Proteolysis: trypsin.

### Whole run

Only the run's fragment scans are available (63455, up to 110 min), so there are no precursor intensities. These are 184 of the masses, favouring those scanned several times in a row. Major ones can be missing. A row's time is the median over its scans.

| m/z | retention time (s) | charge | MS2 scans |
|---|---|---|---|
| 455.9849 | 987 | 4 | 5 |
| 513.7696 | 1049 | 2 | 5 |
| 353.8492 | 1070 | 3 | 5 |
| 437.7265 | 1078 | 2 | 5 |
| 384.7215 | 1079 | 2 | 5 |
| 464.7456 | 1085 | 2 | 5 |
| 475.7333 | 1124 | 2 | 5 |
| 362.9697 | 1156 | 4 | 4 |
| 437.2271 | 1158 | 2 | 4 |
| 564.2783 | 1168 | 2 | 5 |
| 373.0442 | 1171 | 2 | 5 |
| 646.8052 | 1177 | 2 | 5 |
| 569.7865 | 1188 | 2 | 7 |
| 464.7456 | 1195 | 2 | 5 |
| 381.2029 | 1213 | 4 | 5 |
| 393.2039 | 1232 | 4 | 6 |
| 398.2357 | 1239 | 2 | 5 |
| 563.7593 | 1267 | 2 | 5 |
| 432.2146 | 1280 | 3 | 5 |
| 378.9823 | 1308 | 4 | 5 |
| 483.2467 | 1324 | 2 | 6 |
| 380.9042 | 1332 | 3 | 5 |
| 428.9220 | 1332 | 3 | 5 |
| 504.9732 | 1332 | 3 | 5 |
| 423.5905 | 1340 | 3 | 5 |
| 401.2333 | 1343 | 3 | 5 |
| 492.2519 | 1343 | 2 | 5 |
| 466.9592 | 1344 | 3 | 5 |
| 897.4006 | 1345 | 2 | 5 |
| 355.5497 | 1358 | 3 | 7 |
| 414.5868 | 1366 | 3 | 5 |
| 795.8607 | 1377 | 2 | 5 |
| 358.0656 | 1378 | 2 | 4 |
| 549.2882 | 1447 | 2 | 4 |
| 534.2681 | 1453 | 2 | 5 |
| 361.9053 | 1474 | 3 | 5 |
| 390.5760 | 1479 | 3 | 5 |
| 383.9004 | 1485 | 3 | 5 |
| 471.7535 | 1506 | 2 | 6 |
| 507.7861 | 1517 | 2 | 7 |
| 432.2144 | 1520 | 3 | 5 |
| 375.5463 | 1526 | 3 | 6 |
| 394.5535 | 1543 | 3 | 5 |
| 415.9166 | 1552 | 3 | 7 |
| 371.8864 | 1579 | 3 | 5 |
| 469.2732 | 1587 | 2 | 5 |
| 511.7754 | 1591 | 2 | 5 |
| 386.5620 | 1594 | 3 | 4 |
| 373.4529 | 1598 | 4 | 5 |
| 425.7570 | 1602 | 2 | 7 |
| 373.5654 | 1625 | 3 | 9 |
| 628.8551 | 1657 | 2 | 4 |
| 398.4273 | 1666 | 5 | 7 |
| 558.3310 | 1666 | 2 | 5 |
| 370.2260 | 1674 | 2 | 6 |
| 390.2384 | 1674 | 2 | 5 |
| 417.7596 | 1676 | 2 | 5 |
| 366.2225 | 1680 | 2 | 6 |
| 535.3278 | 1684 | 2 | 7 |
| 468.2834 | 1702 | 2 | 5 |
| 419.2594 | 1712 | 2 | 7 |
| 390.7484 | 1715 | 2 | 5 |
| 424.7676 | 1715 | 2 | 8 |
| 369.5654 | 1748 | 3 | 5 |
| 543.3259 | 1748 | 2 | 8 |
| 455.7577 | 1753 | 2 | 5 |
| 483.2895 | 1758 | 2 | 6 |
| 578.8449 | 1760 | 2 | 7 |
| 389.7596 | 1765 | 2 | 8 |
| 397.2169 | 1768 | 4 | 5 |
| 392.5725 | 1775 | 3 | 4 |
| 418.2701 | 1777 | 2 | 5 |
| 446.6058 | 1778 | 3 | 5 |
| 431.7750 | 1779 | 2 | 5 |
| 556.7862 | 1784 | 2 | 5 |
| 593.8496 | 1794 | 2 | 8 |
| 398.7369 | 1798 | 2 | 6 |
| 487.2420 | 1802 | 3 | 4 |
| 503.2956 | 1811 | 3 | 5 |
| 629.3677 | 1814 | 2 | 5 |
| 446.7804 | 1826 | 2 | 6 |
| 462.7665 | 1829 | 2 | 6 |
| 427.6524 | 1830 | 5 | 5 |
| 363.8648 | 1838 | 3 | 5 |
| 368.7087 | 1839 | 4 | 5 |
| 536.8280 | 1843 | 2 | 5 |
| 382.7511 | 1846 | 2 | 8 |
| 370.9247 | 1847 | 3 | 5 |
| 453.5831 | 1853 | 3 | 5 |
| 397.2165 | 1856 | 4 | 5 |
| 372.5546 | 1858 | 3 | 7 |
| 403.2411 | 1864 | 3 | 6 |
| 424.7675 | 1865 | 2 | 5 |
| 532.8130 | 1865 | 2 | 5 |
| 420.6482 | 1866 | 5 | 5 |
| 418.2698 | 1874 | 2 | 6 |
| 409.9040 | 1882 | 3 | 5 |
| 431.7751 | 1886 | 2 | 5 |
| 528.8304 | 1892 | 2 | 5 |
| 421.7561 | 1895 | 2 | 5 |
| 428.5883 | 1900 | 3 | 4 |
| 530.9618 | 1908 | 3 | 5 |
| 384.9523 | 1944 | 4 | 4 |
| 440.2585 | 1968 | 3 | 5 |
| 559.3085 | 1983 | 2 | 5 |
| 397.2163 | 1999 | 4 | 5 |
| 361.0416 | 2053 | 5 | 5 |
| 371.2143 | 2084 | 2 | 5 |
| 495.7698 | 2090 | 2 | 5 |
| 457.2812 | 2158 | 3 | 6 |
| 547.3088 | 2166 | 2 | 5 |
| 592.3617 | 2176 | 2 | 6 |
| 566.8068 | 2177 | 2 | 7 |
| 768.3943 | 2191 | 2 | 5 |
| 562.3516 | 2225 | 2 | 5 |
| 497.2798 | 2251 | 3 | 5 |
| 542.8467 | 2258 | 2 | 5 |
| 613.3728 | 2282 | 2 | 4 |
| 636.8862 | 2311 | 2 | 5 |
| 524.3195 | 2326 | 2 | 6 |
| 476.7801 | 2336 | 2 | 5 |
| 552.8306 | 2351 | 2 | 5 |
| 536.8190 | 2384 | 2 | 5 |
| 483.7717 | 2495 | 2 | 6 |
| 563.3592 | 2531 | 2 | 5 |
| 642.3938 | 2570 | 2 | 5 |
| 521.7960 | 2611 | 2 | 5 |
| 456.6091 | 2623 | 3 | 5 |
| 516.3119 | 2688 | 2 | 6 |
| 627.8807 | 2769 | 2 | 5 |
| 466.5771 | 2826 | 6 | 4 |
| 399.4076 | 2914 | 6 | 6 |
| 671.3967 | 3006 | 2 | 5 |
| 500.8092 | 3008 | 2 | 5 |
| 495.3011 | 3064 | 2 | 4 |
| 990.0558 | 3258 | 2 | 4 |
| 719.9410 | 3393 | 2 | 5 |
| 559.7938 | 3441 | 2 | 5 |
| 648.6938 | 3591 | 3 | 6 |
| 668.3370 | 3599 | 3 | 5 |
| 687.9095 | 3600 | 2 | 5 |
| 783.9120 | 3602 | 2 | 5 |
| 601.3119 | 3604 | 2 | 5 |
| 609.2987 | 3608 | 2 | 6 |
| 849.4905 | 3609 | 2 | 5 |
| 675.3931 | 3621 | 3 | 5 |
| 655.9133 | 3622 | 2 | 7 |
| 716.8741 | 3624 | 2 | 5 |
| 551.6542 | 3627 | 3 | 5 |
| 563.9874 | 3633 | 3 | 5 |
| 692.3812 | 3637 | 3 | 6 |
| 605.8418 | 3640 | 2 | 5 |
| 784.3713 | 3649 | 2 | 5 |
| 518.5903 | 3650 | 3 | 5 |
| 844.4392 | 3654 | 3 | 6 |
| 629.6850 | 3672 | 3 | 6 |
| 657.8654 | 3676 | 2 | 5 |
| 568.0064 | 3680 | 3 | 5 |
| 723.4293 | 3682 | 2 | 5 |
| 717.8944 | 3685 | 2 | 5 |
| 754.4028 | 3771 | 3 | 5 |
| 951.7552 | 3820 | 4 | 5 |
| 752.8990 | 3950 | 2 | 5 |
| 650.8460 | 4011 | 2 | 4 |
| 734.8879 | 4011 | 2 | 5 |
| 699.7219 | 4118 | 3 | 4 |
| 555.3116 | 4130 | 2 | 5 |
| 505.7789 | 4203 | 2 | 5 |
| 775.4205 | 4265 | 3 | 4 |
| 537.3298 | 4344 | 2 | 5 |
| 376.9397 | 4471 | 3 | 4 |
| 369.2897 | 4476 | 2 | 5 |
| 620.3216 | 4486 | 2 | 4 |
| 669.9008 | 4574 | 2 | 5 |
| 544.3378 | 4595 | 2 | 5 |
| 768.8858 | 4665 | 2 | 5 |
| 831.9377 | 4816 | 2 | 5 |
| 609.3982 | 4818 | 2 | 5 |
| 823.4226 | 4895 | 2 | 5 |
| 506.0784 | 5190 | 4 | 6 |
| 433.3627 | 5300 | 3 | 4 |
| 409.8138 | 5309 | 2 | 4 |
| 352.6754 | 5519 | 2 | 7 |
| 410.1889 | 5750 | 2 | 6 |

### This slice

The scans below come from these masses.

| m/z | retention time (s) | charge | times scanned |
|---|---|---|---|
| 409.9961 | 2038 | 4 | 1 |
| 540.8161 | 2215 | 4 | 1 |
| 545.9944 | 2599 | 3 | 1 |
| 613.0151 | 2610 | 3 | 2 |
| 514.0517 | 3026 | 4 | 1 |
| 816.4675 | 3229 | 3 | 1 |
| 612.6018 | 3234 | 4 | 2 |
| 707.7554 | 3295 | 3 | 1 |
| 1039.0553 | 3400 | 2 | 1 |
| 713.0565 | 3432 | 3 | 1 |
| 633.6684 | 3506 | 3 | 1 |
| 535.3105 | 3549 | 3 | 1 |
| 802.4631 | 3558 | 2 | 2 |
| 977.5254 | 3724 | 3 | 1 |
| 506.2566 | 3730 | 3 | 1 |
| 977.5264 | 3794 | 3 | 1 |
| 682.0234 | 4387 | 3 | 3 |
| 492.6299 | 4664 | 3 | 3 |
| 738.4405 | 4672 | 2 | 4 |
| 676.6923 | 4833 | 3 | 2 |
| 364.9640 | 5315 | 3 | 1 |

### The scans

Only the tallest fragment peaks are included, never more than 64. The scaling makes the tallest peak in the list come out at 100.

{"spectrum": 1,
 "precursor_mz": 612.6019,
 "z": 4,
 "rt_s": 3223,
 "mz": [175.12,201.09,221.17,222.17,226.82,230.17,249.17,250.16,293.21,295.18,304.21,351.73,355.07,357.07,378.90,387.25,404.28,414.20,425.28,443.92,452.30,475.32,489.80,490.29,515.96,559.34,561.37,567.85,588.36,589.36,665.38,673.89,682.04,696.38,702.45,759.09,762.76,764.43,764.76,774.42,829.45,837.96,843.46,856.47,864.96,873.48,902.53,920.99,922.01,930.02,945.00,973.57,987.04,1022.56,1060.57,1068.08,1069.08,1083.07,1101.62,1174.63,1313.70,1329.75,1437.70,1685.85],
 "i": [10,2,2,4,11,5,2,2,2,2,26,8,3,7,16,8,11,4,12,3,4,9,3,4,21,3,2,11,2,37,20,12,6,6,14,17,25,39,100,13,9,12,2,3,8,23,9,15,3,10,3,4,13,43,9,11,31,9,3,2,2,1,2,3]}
Peak identities:
1022.56,y15 2+
764.43,y10-H2O 2+
589.36,b3
304.21,y2 2+
873.48,y12 2+
515.96,y10 3+
665.38,y8-NH3 2+
378.90,y6 3+
920.99,b14 2+
702.45,b4
987.04,y14 2+
425.28,y4 2+
673.89,y8 2+
837.96,y11 2+
404.28,b1
567.85,y6 2+
930.02,y13 2+
175.12,y1
902.53,b6
829.45,y11-NH3 2+
475.32,b2
864.96,y12-NH3 2+
682.04,y15 3+
973.57,b7
559.34,y6-NH3 2+
856.47,b13 2+
489.80,y5 2+
1101.62,b8
201.09,internal-AE
1313.70,b10
561.37,a3
1329.75,y8-NH3
Rank 1: (+304.21)-VANLAEAQPDREIEK(+304.21)R (99%)

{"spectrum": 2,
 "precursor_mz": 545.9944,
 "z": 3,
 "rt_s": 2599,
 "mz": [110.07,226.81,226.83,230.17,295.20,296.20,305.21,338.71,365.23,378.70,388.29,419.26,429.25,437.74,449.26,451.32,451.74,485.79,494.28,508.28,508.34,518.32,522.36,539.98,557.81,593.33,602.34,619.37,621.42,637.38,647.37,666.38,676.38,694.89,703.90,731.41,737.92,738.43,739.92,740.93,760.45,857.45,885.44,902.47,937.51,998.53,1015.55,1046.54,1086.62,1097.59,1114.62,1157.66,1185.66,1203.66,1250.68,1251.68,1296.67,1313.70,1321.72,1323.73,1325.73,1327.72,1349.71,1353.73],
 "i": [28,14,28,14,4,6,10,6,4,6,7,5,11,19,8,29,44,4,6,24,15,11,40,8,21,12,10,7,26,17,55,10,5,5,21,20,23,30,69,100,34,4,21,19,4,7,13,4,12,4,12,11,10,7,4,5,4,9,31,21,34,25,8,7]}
Peak identities: none
Rank 1: unidentified

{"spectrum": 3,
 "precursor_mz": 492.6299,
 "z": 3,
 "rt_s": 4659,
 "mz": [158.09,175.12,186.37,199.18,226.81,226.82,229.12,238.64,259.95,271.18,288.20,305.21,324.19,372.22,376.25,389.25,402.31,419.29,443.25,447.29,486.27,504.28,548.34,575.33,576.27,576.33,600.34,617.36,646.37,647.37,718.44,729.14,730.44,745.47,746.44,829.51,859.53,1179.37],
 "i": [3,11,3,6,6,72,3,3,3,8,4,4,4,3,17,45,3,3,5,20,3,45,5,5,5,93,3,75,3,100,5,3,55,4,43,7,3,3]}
Peak identities:
647.37,b4
576.33,b3
617.36,y5
730.44,y6
389.25,y3
504.28,y4
746.44,b5
447.29,b2
376.25,b1
175.12,y1
271.18,y2-NH3
829.51,y7
718.44,a5
548.34,a3
443.25,internal-IIDT
305.21,tag ion
288.20,y2
372.22,y3-NH3
486.27,y4-H2O
859.53,b6
158.09,y1-NH3
229.12,internal-ID
419.29,a2
600.34,y5-NH3
Rank 1: (+304.21)-AAEAVIIDTIR (99%)

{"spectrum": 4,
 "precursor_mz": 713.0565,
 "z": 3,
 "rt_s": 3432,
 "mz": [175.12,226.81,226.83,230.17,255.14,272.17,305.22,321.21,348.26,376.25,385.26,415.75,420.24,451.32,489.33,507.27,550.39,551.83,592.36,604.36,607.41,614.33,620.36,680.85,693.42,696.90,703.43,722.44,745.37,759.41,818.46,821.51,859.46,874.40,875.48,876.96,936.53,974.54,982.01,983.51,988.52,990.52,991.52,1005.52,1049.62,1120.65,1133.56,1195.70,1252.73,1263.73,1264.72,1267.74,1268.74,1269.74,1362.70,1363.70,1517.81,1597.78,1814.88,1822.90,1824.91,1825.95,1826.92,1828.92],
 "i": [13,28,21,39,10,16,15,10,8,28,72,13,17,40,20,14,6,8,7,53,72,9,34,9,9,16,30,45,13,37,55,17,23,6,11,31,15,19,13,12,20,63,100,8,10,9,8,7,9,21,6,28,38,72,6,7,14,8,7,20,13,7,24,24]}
Peak identities:
385.26,y3
759.41,y10 2+
620.36,b3
876.96,b10 2+
859.46,y12 2+
420.24,b1
272.17,y2
696.90,b7 2+
305.22,tag ion
507.27,b2
1517.81,y10
175.12,y1
745.37,y6
255.14,y2-NH3
614.33,y5
592.36,a3
874.40,y7
Rank 1: (+304.21)-DSLPNK(+304.21)EMNDLPR (99%)

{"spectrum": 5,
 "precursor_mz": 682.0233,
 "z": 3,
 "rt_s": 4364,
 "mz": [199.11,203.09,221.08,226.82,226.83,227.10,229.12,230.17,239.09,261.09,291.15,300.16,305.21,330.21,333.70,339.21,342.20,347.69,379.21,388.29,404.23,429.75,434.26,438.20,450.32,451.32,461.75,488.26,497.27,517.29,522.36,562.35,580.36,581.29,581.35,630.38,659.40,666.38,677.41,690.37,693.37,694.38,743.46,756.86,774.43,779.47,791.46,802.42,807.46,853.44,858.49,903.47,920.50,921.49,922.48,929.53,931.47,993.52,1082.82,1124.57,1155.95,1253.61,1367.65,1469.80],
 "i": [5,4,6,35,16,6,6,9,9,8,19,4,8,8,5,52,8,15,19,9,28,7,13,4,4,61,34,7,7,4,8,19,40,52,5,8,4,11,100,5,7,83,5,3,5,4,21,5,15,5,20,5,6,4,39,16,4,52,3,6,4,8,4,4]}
Peak identities:
677.41,y3
694.38,b3
451.32,y1
581.29,b2
993.52,b6
339.21,y3 2+
580.36,y2
922.48,b5
791.46,y4
858.49,b5-CH4SO
562.35,y2-H2O
929.53,b6-CH4SO
807.46,b4
434.26,b1
666.38,a3
305.21,tag ion
261.09,internal-ME
630.38,b3-CH4SO
330.21,y3-H2O 2+
342.20,internal-LLD
1253.61,b8
1124.57,b7
229.12,internal-LD
920.50,y5
227.10,internal-PE
903.47,y5-NH3
743.46,b4-CH4SO
199.11,internal-PE-CO
774.43,y4-NH3
1367.65,b9
300.16,internal-LDA
659.40,y3-H2O
517.29,b2-CH4SO
779.47,a4
203.09,internal-AM
Rank 1: (+304.21)-EM(+15.99)LLDAMENPEK(+304.21) (99%)

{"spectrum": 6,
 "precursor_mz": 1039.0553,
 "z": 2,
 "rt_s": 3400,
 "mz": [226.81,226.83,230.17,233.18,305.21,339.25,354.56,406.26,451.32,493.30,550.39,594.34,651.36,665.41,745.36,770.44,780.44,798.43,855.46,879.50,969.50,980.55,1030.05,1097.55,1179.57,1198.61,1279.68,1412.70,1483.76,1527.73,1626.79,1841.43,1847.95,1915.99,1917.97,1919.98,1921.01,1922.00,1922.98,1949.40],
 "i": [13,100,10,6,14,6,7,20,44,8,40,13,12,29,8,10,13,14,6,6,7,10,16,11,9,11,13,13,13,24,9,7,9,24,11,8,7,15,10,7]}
Peak identities:
451.32,y1
550.39,y2
665.41,y3
1527.73,b14
406.26,b1
1030.05,precursor-H2O 2+
305.21,tag ion
798.43,b5
594.34,b3
1412.70,b13
780.44,y4
1483.76,y13
1279.68,y11
651.36,b4
1097.55,b10
1198.61,b11
770.44,a5
980.55,y6
1626.79,b15
493.30,b2
969.50,b8
855.46,b6
879.50,y5
Rank 1: (+304.21)-TSTGFGGGGATVDDVK(+304.21) (99%)

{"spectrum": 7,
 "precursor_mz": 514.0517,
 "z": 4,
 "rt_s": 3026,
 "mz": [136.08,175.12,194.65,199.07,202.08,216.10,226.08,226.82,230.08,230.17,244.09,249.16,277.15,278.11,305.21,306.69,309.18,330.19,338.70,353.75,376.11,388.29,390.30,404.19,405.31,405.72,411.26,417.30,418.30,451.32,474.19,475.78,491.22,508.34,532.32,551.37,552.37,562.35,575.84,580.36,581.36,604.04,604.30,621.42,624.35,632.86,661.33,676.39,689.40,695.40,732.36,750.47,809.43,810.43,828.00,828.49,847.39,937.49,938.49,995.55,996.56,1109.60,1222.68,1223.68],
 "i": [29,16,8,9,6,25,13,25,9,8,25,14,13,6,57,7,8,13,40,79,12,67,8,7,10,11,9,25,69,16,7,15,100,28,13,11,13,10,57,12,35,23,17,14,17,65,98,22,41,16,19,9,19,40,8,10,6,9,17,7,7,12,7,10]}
Peak identities:
353.75,y3 2+
632.86,y8 2+
305.21,tag ion
575.84,y7 2+
689.40,y9 2+
338.70,b3 2+
216.10,a2
244.09,b2
604.04,y10 3+
676.39,b3
624.35,y8-NH3 2+
451.32,y1
475.78,y5 2+
330.19,b3-NH3 2+
226.08,b2-H2O
532.32,y6 2+
411.26,y4 2+
Rank 1: NEK(+304.21)LNSLEDVRK(+304.21) (99%)

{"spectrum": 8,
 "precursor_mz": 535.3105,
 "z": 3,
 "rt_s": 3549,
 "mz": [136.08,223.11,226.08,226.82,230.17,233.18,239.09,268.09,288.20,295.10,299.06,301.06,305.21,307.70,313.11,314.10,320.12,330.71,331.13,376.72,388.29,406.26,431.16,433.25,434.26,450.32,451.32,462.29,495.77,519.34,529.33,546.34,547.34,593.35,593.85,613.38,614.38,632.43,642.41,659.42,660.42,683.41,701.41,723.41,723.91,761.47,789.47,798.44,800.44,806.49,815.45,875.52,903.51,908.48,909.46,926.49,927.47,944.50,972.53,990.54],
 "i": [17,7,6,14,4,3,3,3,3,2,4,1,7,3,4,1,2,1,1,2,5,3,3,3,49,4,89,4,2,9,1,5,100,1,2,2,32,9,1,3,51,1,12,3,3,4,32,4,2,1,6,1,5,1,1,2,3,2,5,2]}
Peak identities:
547.34,b2
451.32,y1
660.42,b3
434.26,b1
789.47,b4
614.38,y2
136.08,immonium Y
701.41,y3
632.43,a3
519.34,a2
305.21,tag ion
815.45,y4
903.51,b5
972.53,b6-H2O
798.44,y4-NH3
761.47,a4
313.11,internal-ENS-H2O
406.26,a1
927.47,y5-NH3
307.70,y2 2+
990.54,b6
926.49,y5-H2O
944.50,y5
529.33,b2-H2O
642.41,b3-H2O
331.13,internal-ENS
875.52,a5
683.41,y3-H2O
Rank 1: (+304.21)-ELIENSYK(+304.21) (99%)

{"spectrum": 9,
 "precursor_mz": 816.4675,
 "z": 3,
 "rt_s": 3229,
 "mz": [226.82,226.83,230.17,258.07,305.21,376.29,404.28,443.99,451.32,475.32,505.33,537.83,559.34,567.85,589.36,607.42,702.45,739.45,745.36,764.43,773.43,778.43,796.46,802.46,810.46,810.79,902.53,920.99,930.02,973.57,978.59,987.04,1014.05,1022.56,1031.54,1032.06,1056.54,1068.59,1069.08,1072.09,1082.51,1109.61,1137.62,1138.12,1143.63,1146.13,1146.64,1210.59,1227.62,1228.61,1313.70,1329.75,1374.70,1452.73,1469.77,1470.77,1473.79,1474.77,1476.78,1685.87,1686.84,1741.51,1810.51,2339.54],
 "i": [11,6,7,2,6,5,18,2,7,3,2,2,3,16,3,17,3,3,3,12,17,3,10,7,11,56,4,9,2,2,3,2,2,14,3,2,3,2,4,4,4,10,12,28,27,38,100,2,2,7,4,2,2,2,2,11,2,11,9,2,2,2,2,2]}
Same neutral mass as scan 1, at another charge and at about the same time. Recurring here: scan 1's b6, b7, b10, b14 2+, y6 2+, y13 2+, y14 2+ and y15 2+.
Peak identities:
810.79,precursor-NH3 3+
404.28,b1
773.43,y10 2+
607.42,y2
567.85,y6 2+
1022.56,y15 2+
764.43,y10-H2O 2+
810.46,precursor-H2O 3+
920.99,b14 2+
305.21,tag ion
376.29,a1
902.53,b6
1313.70,b10
589.36,b3
475.32,b2
702.45,b4
559.34,y6-NH3 2+
978.59,y5
930.02,y13 2+
1329.75,y8-NH3
987.04,y14 2+
1014.05,y15-NH3 2+
973.57,b7
Rank 1: (+304.21)-VANLAEAQPDREIEK(+304.21)R (99%)

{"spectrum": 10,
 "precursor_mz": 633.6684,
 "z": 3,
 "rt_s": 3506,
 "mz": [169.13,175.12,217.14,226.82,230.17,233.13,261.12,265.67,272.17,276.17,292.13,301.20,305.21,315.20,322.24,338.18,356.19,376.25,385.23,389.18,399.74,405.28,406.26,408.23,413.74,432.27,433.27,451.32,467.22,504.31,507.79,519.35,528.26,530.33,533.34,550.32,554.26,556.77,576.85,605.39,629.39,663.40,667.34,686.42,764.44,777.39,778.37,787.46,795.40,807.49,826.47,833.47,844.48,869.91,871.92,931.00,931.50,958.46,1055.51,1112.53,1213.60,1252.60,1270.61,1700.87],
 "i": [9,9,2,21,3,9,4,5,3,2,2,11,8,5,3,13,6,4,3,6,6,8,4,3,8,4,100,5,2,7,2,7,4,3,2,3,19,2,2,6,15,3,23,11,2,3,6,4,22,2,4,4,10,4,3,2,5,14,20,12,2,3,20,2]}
Peak identities:
433.27,b1
667.34,y5
795.40,y6
1270.61,y11
1055.51,y8
554.26,y4
629.39,b3
958.46,y7
338.18,y2
1112.53,y9
686.42,b4
844.48,b6
233.13,internal-PY-CO
175.12,y1
305.21,tag ion
405.28,a1
778.37,y6-NH3
389.18,internal-PYQ
261.12,internal-PY
787.46,b5
528.26,y8 2+
826.47,b6-H2O
530.33,b2
1252.60,y11-H2O
777.39,y6-H2O
467.22,y3
292.13,internal-YQ
556.77,y9 2+
Rank 1: (+304.21)-QPVGTGPYQLSEYR (99%)

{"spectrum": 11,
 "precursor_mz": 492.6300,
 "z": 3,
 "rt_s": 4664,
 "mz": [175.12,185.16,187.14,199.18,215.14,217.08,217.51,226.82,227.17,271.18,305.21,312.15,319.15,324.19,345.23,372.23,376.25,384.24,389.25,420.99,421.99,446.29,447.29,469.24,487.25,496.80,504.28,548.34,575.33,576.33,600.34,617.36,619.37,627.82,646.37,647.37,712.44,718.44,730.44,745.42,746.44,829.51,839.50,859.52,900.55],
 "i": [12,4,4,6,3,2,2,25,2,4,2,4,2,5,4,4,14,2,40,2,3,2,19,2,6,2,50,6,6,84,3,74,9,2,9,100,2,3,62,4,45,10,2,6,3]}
Same precursor as scan 3 and at about the same time. Recurring here: scan 3's b5, b6, y1, y3, y4, y5, y6 and y7.
Peak identities:
647.37,b4
576.33,b3
617.36,y5
730.44,y6
504.28,y4
746.44,b5
389.25,y3
447.29,b2
376.25,b1
175.12,y1
829.51,y7
619.37,a4
199.18,internal-II-CO
859.52,b6
548.34,a3
487.25,y4-NH3
271.18,y2-NH3
372.23,y3-NH3
187.14,internal-TI-CO
900.55,y8
215.14,internal-TI
718.44,a5
600.34,y5-NH3
305.21,tag ion
227.17,internal-II
217.08,internal-DT
712.44,y6-H2O
Rank 1: (+304.21)-AAEAVIIDTIR (99%)

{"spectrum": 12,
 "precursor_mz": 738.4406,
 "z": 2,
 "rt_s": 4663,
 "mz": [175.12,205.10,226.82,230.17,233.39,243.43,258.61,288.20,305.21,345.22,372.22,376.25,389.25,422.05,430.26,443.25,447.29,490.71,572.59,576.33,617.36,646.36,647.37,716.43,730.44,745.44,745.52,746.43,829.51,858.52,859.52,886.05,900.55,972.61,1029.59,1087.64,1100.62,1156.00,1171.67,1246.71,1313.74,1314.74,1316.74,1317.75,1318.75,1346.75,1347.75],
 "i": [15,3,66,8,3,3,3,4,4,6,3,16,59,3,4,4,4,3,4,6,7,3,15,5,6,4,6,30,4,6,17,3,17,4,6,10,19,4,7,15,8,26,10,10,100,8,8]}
Same neutral mass as scan 3, in a different charge state and at about the same time. Shared peaks include scan 3's b5, b6, y1, y2, y3, y5, y6 and y7.
Peak identities:
389.25,y3
746.43,b5
1100.62,y10
859.52,b6
900.55,y8
376.25,b1
175.12,y1
647.37,b4
1087.64,b8
617.36,y5
1029.59,y9
576.33,b3
730.44,y6
829.51,y7
305.21,tag ion
972.61,b7
443.25,internal-IIDT
447.29,b2
288.20,y2
372.22,y3-NH3
Rank 1: (+304.21)-AAEAVIIDTIR (99%)

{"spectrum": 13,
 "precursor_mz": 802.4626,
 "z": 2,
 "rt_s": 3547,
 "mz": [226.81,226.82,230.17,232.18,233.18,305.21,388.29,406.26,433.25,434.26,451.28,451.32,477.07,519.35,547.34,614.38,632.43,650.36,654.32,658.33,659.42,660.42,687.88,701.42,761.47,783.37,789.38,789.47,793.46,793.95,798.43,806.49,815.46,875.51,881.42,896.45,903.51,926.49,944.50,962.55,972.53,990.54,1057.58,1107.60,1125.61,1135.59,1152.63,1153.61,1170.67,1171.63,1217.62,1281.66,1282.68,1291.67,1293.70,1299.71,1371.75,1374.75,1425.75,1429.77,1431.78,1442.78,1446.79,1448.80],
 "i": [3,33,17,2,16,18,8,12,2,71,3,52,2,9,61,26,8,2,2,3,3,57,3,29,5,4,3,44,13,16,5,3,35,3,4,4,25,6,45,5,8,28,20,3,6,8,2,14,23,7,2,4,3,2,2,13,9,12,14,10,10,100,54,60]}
Same neutral mass as scan 8, at another charge and at about the same time. The peaks in common include scan 8's b4, b5, b6, y1, y2, y3, y4 and y5.
Peak identities:
434.26,b1
547.34,b2
660.42,b3
451.32,y1
944.50,y5
789.47,b4
815.46,y4
701.42,y3
990.54,b6
614.38,y2
903.51,b5
1170.67,y7
1057.58,y6
305.21,tag ion
793.95,precursor-NH3 2+
1153.61,b7
793.46,precursor-H2O 2+
406.26,a1
519.35,a2
632.43,a3
1135.59,b7-H2O
972.53,b6-H2O
926.49,y5-H2O
1125.61,a7
962.55,a6
798.43,y4-NH3
761.47,a4
875.51,a5
Rank 1: (+304.21)-ELIENSYK(+304.21) (99%)

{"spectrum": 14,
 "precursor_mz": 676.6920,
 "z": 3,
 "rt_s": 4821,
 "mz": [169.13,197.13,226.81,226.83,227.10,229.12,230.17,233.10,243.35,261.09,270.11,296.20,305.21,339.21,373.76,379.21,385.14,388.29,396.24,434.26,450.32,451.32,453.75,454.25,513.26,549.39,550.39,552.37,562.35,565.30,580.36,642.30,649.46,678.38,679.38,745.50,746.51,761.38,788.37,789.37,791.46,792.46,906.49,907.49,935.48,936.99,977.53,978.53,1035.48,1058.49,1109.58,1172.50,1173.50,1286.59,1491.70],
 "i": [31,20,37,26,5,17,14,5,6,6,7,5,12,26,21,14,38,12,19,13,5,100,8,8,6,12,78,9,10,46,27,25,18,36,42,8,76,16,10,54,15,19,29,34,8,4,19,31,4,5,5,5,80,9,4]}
Against scan 5, this peptide measures about 15.99 Da lighter. Recurring here: scan 5's b1, y1, y2 and y3 2+. Shifted by that mass: scan 5's b2 to 565.30, b3 to 678.38, b4 to 791.46, b5 to 906.49, b6 to 977.53.
Peak identities:
451.32,y1
565.30,b2
678.38,b3
906.49,b5
580.36,y2
339.21,y3 2+
396.24,y4 2+
977.53,b6
791.46,b4
434.26,b1
305.21,tag ion
562.35,y2-H2O
Rank 1: (+304.21)-EMLLDAMENPEK(+304.21) (99%)

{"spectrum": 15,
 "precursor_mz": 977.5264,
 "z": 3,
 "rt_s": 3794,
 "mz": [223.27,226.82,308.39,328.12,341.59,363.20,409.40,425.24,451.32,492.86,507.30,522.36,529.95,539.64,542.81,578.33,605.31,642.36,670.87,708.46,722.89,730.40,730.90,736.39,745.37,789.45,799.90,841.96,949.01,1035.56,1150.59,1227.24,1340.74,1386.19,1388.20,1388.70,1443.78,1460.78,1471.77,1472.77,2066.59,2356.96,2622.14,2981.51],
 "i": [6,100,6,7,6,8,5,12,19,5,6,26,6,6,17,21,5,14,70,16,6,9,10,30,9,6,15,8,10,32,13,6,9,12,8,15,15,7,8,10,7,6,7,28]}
Peak identities:
670.87,b14 2+
1035.56,y7
736.39,b15 2+
522.36,y2
578.33,b11 2+
451.32,y1
542.81,b10 2+
708.46,y4
1443.78,a15
642.36,b13 2+
1150.59,y8
425.24,internal-PLVD
730.90,y11 2+ isotope
1472.77,b15 isotope
1340.74,b14
730.40,y11 2+
1471.77,b15
328.12,internal-DPN(+0.98)
507.30,b9 2+
Rank 1: (+304.21)-RGAAPAAGGAAAGGMPLVDPN(+0.98)DSVAK(+304.21) (85%); else something else (15%)

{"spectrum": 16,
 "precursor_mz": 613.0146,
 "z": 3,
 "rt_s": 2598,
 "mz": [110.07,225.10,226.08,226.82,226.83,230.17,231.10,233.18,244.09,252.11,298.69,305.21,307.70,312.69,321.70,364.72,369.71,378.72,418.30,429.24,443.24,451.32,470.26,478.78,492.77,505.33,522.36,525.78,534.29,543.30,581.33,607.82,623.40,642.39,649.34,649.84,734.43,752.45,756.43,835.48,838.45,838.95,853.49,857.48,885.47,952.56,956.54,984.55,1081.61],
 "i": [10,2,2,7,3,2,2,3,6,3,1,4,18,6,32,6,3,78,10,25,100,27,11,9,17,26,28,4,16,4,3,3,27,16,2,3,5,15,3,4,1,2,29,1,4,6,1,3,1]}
Peak identities:
443.24,b5 2+
378.72,b4 2+
321.70,b3 2+
853.49,y5
522.36,y2
451.32,y1
623.40,y3
505.33,b2
492.77,b6 2+
642.39,b3
534.29,b7-H2O 2+
752.45,y4
418.30,b1
110.07,immonium H
952.56,y6
312.69,b3-H2O 2+
244.09,internal-NE
734.43,y4-H2O
885.47,b5
305.21,tag ion
543.30,b7 2+
835.48,y5-H2O
369.71,b4-H2O 2+
649.84,b9-H2O 2+ isotope
756.43,b4
252.11,internal-HN
984.55,b6
607.82,b8 2+
649.34,b9-H2O 2+
231.10,internal-TE
225.10,internal-SH
226.08,internal-NE-H2O
857.48,a5
1081.61,y7
956.54,a6
Rank 1: (+304.21)-LSHNEVTETAK(+304.21) (99%)

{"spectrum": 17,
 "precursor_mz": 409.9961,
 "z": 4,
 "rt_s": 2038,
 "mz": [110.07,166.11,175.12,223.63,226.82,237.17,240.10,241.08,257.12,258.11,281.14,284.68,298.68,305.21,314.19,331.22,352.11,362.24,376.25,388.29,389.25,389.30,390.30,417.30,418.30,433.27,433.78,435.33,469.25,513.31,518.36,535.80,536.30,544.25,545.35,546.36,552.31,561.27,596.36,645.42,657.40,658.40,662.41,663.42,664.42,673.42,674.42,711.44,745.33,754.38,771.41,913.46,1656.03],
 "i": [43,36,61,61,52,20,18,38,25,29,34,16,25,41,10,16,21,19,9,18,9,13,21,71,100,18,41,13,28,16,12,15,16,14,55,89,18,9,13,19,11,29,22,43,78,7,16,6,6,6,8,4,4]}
Peak identities:
223.63,y3 2+
175.12,y1
433.78,b2 2+
305.21,tag ion
166.11,y2 2+
281.14,y4 2+
331.22,y2
544.25,y4-NH3
596.36,b5 2+
314.19,y2-NH3
561.27,y4
771.41,y6
754.38,y6-NH3
Rank 1: (+304.21)-EK(+304.21)PIN(+0.98)DRR (99%)

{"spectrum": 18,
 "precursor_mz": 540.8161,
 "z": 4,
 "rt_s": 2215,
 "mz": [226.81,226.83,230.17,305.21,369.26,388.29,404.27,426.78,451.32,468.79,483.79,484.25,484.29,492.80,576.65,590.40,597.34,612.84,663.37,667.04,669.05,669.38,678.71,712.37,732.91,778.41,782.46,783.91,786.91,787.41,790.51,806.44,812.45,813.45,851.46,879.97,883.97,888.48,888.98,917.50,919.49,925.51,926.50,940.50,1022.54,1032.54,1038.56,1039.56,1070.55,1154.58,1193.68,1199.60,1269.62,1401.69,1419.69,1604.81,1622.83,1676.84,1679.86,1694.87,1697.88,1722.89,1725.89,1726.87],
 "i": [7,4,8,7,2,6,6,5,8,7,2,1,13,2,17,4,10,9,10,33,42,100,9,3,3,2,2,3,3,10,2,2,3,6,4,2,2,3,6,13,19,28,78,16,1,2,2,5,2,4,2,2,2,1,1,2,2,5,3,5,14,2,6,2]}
Peak identities:
484.29,b3 2+
597.34,y7 2+
612.84,b5 2+
451.32,y1
305.21,tag ion
468.79,y5 2+
404.27,y4 2+
426.78,b2 2+
590.40,y2-NH3
712.37,y9 2+
1193.68,y7
369.26,b1 2+
790.51,y4-NH3
Rank 1: (+304.21)-K(+304.21)DDQEETVRK(+304.21) (90%)

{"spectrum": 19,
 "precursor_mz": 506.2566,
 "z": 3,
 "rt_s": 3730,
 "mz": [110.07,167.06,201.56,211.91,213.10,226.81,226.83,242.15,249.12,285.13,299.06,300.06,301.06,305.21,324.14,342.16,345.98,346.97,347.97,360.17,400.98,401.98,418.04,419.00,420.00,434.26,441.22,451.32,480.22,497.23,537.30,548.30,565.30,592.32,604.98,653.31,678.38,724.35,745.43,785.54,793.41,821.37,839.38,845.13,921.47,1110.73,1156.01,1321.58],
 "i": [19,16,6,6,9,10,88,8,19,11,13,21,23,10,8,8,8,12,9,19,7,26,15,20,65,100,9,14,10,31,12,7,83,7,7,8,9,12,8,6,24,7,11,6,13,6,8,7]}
Peak identities:
434.26,b1
565.30,b2
497.23,y4
793.41,b4
110.07,immonium H
360.17,y3
249.12,y4 2+
921.47,b6
537.30,a2
724.35,y7
839.38,y8
285.13,internal-HF
305.21,tag ion
213.10,y2
678.38,b3
441.22,internal-GVHF
342.16,y3-H2O
653.31,y6
821.37,y8-H2O
Rank 1: (+304.21)-EMLDAGVHFGH (99%)

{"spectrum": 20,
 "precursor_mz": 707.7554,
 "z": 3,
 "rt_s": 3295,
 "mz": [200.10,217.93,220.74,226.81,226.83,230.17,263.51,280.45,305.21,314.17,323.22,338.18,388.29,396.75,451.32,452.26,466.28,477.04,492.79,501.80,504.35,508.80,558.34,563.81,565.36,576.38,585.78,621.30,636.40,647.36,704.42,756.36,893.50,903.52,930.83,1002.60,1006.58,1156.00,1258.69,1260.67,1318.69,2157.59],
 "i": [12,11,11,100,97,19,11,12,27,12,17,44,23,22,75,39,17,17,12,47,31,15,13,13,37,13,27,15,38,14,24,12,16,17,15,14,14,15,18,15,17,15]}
Peak identities:
451.32,y1
501.80,b7 2+
452.26,b6 2+
636.40,y3
565.36,y2
504.35,b2
305.21,tag ion
704.42,b4
903.52,b6
893.50,y5
1002.60,b7
1006.58,y6
558.34,b8 2+
492.79,b7-H2O 2+
Rank 1: AK(+304.21)AEAQVIIEQANK(+304.21) (99%)

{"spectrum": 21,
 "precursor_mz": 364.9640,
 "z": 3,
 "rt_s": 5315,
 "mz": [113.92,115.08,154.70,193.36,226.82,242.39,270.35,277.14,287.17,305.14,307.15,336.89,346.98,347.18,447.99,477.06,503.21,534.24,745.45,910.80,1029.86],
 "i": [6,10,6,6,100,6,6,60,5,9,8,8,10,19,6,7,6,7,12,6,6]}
Peak identities: none
Rank 1: none found

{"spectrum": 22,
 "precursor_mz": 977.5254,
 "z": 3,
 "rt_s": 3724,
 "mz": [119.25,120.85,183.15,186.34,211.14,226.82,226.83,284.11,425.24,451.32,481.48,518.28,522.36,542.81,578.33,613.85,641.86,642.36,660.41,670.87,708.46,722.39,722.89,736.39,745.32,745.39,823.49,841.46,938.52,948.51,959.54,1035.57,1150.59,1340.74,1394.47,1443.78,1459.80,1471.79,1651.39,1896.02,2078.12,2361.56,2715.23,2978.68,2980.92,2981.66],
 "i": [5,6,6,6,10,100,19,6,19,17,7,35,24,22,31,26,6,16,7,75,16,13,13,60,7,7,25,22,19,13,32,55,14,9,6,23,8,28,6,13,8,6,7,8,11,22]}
Same precursor as scan 15. The peaks in common include scan 15's b14 2+, b15, b15 2+, y1, y2, y4, y7 and y8.
Peak identities:
670.87,b14 2+
736.39,b15 2+
1035.57,y7
518.28,y7 2+
578.33,b11 2+
1471.79,b15
613.85,b12 2+
823.49,y5
522.36,y2
1443.78,a15
542.81,b10 2+
841.46,b17 2+
425.24,internal-PLVD
938.52,y6
451.32,y1
642.36,b13 2+
708.46,y4
1150.59,y8
948.51,b19 2+
1896.02,b19
211.14,internal-PL
1340.74,b14
1459.80,y11
660.41,b4
183.15,internal-PL-CO
Rank 1: (+304.21)-RGAAPAAGGAAAGGMPLVDPN(+0.98)DSVAK(+304.21) (99%)

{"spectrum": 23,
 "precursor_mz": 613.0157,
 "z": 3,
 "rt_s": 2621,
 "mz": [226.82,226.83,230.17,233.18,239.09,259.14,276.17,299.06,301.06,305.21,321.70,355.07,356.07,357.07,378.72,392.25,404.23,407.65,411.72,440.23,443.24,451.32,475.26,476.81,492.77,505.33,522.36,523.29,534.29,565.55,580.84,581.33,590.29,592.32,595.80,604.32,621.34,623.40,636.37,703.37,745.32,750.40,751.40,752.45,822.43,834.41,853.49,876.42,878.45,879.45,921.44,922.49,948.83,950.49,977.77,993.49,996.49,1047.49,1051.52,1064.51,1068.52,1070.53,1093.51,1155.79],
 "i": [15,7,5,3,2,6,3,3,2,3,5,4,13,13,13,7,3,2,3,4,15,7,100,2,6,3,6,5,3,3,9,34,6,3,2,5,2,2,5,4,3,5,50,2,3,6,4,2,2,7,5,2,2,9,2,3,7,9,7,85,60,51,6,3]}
Same precursor as scan 16 and at about the same time. Recurring here: scan 16's b4 2+, b5 2+, b6 2+, y1, y2, y3, y4 and y5.
Peak identities:
443.24,b5 2+
378.72,b4 2+
451.32,y1
492.77,b6 2+
522.36,y2
321.70,b3 2+
853.49,y5
534.29,b7-H2O 2+
305.21,tag ion
505.33,b2
623.40,y3
752.45,y4
Rank 1: (+304.21)-LSHNEVTETAK(+304.21) (90%)

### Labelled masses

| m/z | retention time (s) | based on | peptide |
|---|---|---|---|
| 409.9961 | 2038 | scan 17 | (+304.21)-EK(+304.21)PIN(+0.98)DRR |
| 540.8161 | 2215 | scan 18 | (+304.21)-K(+304.21)DDQEETVRK(+304.21) |
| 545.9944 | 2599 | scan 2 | no label |
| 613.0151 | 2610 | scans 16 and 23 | (+304.21)-LSHNEVTETAK(+304.21) |
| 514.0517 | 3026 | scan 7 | NEK(+304.21)LNSLEDVRK(+304.21) |
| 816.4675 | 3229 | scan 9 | (+304.21)-VANLAEAQPDREIEK(+304.21)R |
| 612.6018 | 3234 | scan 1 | (+304.21)-VANLAEAQPDREIEK(+304.21)R |
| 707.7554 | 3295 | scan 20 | AK(+304.21)AEAQVIIEQANK(+304.21) |
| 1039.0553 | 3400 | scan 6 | (+304.21)-TSTGFGGGGATVDDVK(+304.21) |
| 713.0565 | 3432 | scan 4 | (+304.21)-DSLPNK(+304.21)EMNDLPR |
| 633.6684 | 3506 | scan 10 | (+304.21)-QPVGTGPYQLSEYR |
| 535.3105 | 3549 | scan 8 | (+304.21)-ELIENSYK(+304.21) |
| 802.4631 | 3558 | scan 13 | (+304.21)-ELIENSYK(+304.21) |
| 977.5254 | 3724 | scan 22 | (+304.21)-RGAAPAAGGAAAGGMPLVDPN(+0.98)DSVAK(+304.21) |
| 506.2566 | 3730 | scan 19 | (+304.21)-EMLDAGVHFGH |
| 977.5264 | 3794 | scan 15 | (+304.21)-RGAAPAAGGAAAGGMPLVDPN(+0.98)DSVAK(+304.21) |
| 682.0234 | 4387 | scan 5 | (+304.21)-EM(+15.99)LLDAMENPEK(+304.21) |
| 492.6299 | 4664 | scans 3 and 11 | (+304.21)-AAEAVIIDTIR |
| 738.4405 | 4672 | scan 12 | (+304.21)-AAEAVIIDTIR |
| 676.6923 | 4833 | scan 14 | (+304.21)-EMLLDAMENPEK(+304.21) |
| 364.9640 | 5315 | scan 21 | no label |